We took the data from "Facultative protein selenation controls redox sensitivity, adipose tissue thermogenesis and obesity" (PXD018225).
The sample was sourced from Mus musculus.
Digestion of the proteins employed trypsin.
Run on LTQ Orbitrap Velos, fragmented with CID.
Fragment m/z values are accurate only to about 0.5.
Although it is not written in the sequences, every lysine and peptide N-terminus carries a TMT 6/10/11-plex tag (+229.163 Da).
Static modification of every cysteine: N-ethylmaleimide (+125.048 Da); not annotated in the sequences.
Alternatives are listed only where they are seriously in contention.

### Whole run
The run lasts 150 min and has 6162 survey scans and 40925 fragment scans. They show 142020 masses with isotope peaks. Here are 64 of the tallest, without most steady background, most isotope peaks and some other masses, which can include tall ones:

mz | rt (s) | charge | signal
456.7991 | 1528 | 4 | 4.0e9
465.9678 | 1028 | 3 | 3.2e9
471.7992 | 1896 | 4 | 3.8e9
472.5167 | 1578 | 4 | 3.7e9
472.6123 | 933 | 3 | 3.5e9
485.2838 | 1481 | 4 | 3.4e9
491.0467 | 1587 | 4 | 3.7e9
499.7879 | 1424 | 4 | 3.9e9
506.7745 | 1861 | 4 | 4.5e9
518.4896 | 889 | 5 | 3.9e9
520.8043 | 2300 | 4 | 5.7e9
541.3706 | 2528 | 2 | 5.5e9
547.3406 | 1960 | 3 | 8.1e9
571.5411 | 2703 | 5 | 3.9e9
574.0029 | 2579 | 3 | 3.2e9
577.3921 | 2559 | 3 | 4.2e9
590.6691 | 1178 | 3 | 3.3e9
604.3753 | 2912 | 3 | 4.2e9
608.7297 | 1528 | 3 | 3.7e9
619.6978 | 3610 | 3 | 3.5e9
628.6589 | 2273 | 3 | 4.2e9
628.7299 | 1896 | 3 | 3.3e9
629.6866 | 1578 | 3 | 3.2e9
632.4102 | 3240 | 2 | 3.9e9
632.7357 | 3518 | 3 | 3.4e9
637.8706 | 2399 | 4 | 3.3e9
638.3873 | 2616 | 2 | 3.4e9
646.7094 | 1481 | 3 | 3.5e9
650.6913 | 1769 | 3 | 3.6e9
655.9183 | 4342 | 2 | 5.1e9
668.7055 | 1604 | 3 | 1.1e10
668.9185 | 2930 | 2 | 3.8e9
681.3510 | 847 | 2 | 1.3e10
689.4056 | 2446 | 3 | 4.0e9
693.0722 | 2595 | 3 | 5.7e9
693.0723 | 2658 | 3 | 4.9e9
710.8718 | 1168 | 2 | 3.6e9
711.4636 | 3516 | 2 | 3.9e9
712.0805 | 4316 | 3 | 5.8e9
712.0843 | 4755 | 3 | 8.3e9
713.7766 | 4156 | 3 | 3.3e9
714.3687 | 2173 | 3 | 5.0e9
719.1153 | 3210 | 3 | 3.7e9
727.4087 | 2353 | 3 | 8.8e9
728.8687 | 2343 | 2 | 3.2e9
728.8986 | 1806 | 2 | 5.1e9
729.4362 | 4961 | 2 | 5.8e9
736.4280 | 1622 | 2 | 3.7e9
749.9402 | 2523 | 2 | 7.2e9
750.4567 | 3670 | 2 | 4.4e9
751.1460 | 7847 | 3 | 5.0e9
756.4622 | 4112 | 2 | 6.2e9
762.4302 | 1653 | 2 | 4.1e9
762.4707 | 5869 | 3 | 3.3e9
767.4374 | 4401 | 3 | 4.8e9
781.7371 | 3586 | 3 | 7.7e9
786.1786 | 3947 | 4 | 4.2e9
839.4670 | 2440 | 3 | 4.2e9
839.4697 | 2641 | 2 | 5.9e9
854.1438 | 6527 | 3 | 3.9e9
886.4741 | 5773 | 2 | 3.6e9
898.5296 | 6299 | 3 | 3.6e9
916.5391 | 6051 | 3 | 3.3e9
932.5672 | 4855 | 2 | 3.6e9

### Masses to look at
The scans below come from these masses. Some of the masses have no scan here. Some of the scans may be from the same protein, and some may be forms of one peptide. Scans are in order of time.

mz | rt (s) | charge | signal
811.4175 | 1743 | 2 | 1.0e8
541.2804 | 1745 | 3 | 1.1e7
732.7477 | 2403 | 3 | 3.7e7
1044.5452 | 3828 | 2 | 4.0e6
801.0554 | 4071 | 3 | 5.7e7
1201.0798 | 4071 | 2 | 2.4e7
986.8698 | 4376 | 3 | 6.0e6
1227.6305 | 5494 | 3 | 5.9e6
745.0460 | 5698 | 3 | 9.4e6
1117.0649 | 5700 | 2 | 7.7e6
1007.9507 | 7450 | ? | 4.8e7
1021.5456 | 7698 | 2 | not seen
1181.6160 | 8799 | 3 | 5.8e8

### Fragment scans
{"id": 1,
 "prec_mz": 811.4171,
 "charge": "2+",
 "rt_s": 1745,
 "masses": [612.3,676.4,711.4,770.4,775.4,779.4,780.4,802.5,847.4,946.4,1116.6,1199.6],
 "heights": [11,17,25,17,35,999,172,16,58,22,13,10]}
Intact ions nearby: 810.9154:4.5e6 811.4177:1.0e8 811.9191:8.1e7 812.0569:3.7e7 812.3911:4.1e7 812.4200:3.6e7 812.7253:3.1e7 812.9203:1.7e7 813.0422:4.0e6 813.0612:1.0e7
Annotation: 847.4 y(8); 946.4 y(9) +V; 676.4 b(4); 775.4 b(5) +V
Proposed sequence: EM[+15.9949]GIVPSWGGTSR
Estimated confidence: strong, 90%
Source protein: Ethylmalonyl-CoA decarboxylase (Echdc1, Q9D9V3)

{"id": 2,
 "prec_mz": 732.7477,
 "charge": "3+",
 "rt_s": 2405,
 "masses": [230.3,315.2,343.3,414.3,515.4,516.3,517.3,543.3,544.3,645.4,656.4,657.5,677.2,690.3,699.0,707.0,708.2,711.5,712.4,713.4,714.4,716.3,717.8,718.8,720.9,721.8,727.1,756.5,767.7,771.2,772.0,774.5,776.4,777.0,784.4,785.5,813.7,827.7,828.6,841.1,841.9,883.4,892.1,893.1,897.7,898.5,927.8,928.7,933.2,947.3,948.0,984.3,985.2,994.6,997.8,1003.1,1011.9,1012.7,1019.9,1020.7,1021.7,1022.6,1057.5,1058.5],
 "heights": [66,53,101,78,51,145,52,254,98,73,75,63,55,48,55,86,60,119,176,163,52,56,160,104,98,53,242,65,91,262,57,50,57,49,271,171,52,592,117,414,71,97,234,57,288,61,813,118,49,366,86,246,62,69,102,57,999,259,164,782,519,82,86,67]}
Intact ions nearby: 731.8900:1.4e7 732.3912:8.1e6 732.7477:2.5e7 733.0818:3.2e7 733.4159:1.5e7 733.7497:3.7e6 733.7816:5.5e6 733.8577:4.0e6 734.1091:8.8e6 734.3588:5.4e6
Annotation: 516.3 y(4); 645.4 y(5) +E; 774.5 y(6) +E; 707.0 y(12)²⁺; 771.2 y(14)²⁺ +GA; 827.7 y(15)²⁺ +I; 892.1 y(16)²⁺ +E; 927.8 y(17)²⁺ +A; 343.3 b(1) +L; 414.3 b(2) +A; 543.3 b(3) +E; 656.4 b(4) +I; 784.4 b(6) +GA; 994.6 b(8) +PI; 776.4 b(13)²⁺; 841.1 b(14)²⁺ +E; 897.7 b(15)²⁺ +L; 947.3 b(16)²⁺ +V; 1011.9 b(17)²⁺ +E; 1057.5 y(9)-NH3; 315.2 a(1); 515.4 a(3); 517.3 y(4) M+1; 544.3 b(3) M+1; 785.5 b(6) M+1; 1058.5 y(9)-NH3 M+1
Proposed sequence: LAEIGAPIQGSREELVER
Estimated confidence: very strong, 99%
Source protein: Splicing factor 3B subunit 2 (Sf3b2, Q3UJB0)

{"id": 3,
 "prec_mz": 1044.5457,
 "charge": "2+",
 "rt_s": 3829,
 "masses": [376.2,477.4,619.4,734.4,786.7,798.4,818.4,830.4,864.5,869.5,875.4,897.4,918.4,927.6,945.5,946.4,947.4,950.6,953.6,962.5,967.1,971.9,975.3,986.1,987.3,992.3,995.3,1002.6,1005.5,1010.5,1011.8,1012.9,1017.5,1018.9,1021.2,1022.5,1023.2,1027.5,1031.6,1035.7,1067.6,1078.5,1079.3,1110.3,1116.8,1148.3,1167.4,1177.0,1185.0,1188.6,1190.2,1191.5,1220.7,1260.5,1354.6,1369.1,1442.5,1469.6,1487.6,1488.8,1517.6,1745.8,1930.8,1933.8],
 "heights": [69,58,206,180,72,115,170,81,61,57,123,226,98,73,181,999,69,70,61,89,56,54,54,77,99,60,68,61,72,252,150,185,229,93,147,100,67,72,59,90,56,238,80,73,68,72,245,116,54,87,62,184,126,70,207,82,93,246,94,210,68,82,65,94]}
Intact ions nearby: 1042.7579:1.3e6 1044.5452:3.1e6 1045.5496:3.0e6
Annotation: 376.2 y(1) +K; 477.4 y(2) +T; 619.4 y(4) +AA; 950.6 y(7) +TDD; 1078.5 y(9) +GA; 1191.5 y(10) +I; 1517.6 y(12) +YY; 1745.8 y(13) +C; 897.4 b(4); 1010.5 b(5) +I; 1067.6 b(6) +G; 1469.6 b(10); 864.5 y(13)-H2O²⁺; 992.3 b(5)-H2O; 869.5 a(4); 734.4 y(5) or b(3); 1354.6 b(9) or y(11); 1035.7 prec-H2O²⁺; 1079.3 y(9) M+1
Proposed sequence: LCYYIGATDDAATK
Estimated confidence: very strong, 99%
Source protein: Mesencephalic astrocyte-derived neurotrophic factor (Manf, Q9CXI5)

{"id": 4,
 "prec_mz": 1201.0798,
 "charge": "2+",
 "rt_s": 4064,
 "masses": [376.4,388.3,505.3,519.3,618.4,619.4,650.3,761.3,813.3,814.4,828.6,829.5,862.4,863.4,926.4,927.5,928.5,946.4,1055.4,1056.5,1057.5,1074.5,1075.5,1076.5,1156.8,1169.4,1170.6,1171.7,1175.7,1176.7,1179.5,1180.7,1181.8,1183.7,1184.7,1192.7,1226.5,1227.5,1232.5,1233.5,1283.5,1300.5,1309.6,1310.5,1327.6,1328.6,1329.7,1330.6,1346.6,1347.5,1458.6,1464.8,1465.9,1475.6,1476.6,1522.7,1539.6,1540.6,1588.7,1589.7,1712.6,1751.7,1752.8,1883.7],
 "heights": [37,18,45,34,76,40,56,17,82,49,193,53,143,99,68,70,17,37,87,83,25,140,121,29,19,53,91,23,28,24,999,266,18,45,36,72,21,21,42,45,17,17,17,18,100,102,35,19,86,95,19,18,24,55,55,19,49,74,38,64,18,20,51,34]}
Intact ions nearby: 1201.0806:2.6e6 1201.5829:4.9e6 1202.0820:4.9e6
Annotation: 761.3 y(7); 862.4 y(8) +T; 1074.5 y(10) +PD; 1175.7 y(11) +T; 1232.5 y(12) +G; 1346.6 y(13) +N; 1475.6 y(14) +E; 1588.7 y(15) +L; 1751.7 y(16) +Y; 519.3 b(3) +ASM; 650.3 b(4) +M; 813.3 b(5) +Y; 926.4 b(6) +L; 1055.4 b(7) +E; 1169.4 b(8) +N; 1226.5 b(9) +G; 1327.6 b(10) +T; 1539.6 b(12) +PD; 1328.6 y(13)-H2O; 1458.6 y(14)-NH3; 1309.6 b(10)-H2O; 1522.7 b(12)-NH3; 814.4 b(5) M+1; 863.4 y(8) M+1; 1075.5 y(10) M+1; 1176.7 y(11) M+1; 1476.6 y(14) M+1
Proposed sequence: ASMMYLENGTPDTAAMALER
Estimated confidence: very strong, 99%
Source protein: Gamma-soluble NSF attachment protein (Napg, Q9CWZ7)

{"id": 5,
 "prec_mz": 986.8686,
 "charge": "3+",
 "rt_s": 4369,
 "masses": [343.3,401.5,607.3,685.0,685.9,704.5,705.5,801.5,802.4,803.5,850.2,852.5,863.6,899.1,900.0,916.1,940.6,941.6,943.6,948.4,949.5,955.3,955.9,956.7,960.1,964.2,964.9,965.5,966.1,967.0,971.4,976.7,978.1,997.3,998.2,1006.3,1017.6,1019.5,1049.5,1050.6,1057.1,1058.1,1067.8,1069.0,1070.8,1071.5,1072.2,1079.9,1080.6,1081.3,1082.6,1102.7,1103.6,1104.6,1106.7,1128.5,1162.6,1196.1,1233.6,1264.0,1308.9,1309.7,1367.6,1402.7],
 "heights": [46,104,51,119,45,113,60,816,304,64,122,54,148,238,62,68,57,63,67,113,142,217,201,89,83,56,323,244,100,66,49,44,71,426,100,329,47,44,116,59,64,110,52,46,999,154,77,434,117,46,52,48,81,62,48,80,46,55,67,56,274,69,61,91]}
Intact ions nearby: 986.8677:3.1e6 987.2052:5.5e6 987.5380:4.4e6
Annotation: 607.3 y(4); 704.5 y(5) +P; 801.5 y(6) +P; 401.5 y(6)²⁺; 948.4 y(7) +F; 1049.5 y(8) +T; 1162.6 y(9) +L; 1233.6 y(10) +A; 1308.9 y(22)²⁺; 343.3 b(1) +L; 685.0 b(10)²⁺; 863.6 b(13)²⁺ +EVE; 899.1 b(14)²⁺ +A; 955.3 b(15)²⁺ +L; 1006.3 b(16)²⁺ +T; 1079.9 b(17)²⁺ +F; 1058.1 y(18)-H2O²⁺; 997.3 b(16)-H2O²⁺; 1070.8 b(17)-H2O²⁺; 705.5 y(5) M+1; 802.4 y(6) M+1; 1050.6 y(8) M+1
Proposed sequence: LPEQELSRADEVEALTFPPSSGK
Estimated confidence: very strong, 99%
Source protein: Striatin (Strn, O55106)

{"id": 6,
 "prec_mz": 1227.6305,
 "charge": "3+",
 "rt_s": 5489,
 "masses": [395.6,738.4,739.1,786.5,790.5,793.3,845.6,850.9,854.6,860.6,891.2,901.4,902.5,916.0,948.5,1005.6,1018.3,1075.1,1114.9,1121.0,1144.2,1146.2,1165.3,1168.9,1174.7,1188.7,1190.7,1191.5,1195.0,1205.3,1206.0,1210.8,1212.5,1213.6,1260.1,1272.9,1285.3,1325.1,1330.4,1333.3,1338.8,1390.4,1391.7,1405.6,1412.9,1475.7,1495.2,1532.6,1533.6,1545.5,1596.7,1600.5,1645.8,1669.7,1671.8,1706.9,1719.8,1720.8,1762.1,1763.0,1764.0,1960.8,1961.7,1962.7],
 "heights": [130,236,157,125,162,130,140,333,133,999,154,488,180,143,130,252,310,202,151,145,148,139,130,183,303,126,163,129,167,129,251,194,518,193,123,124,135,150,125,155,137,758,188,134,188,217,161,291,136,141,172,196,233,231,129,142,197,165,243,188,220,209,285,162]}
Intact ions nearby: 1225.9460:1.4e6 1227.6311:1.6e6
Annotation: 790.5 y(3) +GKK; 395.6 y(3)²⁺; 948.5 y(5) +GT; 1005.6 y(6) +G; 1475.7 y(10); 738.4 y(10)²⁺; 1719.8 y(12) +PF; 860.6 y(12)²⁺; 1018.3 y(15)²⁺ +GEE; 1390.4 y(21)²⁺; 1669.7 y(26)²⁺; 786.5 b(5); 901.4 b(6) +D; 1532.6 b(11); 1645.8 b(12) +L; 1960.8 b(15) +GEE; 1495.2 y(23)-H2O²⁺; 902.5 b(6) M+1; 1533.6 b(11) M+1; 1720.8 y(12) M+1; 1961.7 b(15) M+1
Proposed sequence: IGWSLDSCSTQLGEEPFSYGYGGTGKK with an M+1 precursor
Estimated confidence: very strong, 99%
Source protein: Heterogeneous nuclear ribonucleoprotein U-like protein 1 (Hnrnpul1, Q8VDM6)

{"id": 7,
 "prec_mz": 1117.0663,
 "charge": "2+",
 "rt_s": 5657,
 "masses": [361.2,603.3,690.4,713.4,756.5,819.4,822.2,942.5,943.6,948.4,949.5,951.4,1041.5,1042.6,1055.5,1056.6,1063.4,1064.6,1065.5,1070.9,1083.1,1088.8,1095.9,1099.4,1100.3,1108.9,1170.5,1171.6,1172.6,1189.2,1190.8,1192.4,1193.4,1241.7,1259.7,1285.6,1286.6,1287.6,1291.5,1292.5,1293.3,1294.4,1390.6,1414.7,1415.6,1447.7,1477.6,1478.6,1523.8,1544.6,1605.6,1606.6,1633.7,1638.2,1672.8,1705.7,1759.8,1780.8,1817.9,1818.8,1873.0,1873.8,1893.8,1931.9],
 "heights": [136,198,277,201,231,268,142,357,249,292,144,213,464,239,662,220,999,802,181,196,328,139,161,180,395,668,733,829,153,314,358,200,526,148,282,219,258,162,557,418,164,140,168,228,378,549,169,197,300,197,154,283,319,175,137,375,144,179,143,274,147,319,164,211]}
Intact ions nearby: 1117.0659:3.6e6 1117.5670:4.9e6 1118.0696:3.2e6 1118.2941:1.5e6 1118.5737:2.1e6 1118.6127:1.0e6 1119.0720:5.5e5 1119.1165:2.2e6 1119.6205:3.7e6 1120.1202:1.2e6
Annotation: 756.5 y(7); 942.5 y(8) +W; 1041.5 y(9) +V; 1170.5 y(10) +E; 1285.6 y(11) +D; 1414.7 y(12) +E; 1873.0 y(16); 361.2 b(1) +M; 690.4 b(4) +NSQ; 819.4 b(5) +E; 948.4 b(6) +E; 1063.4 b(7) +D; 1192.4 b(8) +E; 1291.5 b(9) +V; 1477.6 b(10) +W; 1605.6 b(11) +Q; 1817.9 b(13) +VI; 1108.9 prec-NH3²⁺; 943.6 y(8) M+1; 949.5 b(6) M+1; 1042.6 y(9) M+1; 1064.6 b(7) M+1; 1292.5 b(9) M+1
Proposed sequence: MNSQEEDEVWQVIIGAR
Estimated confidence: very strong, 99%
Source protein: Diablo IAP-binding mitochondrial protein (Diablo, Q9JIQ3)

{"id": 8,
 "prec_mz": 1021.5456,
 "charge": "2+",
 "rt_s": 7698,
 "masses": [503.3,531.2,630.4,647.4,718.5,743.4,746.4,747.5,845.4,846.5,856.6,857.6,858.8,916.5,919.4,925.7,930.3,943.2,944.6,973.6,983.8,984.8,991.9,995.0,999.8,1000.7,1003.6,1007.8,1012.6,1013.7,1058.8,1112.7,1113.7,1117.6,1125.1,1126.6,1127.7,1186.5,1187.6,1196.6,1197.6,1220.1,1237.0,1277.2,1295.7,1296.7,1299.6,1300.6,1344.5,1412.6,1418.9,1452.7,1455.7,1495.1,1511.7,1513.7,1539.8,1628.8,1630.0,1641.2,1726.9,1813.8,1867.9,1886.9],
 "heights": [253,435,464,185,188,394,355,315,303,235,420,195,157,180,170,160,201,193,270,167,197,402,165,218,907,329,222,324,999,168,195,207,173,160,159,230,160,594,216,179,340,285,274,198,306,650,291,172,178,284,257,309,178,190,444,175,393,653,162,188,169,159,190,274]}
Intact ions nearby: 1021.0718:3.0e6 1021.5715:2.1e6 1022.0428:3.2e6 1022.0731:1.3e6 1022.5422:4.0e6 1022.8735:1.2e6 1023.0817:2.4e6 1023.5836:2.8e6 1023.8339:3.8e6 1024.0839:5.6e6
Annotation: 930.3 y(7); 1186.5 y(9) +QQ; 1299.6 y(10) +I; 1511.7 y(12) +VL; 531.2 b(2) +WD; 743.4 b(4) +VL; 856.6 b(5) +I; 984.8 b(6) +Q; 1112.7 b(7) +Q; 1867.9 b(13); 503.3 a(2); 630.4 b(3) or y(4); 1412.6 y(11) or b(10); 1012.6 prec-H2O²⁺; 857.6 b(5) M+1; 1113.7 b(7) M+1; 1187.6 y(9) M+1; 1300.6 y(10) M+1
Proposed sequence: WDVLIQQATQCLNR
Estimated confidence: very strong, 99%
Source protein: Heterogeneous nuclear ribonucleoprotein U-like protein 1 (Hnrnpul1, Q8VDM6)

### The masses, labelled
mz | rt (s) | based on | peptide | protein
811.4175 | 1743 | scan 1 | EM[+15.9949]GIVPSWGGTSR | Echdc1
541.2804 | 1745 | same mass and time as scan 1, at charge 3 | EM[+15.9949]GIVPSWGGTSR | Echdc1
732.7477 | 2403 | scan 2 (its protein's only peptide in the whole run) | LAEIGAPIQGSREELVER | Sf3b2 (rests on one peptide)
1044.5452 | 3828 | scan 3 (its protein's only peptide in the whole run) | LCYYIGATDDAATK | Manf (rests on one peptide)
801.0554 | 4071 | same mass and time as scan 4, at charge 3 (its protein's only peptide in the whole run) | ASMMYLENGTPDTAAMALER | Napg (rests on one peptide)
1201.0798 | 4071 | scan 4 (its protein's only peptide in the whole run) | ASMMYLENGTPDTAAMALER | Napg (rests on one peptide)
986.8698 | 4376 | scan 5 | LPEQELSRADEVEALTFPPSSGK | Strn
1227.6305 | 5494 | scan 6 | IGWSLDSCSTQLGEEPFSYGYGGTGKK with an M+1 precursor | Hnrnpul1
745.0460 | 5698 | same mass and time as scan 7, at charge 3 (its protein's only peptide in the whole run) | MNSQEEDEVWQVIIGAR | Diablo (rests on one peptide)
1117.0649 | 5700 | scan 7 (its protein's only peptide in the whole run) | MNSQEEDEVWQVIIGAR | Diablo (rests on one peptide)
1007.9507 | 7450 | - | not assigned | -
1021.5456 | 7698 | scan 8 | WDVLIQQATQCLNR | Hnrnpul1
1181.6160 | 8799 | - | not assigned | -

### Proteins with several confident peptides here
- Scans 6 and 8: 2 peptides of Heterogeneous nuclear ribonucleoprotein U-like protein 1 (Hnrnpul1, Q8VDM6). These scans cover residues 285-311 and 478-491 of its 859 residues.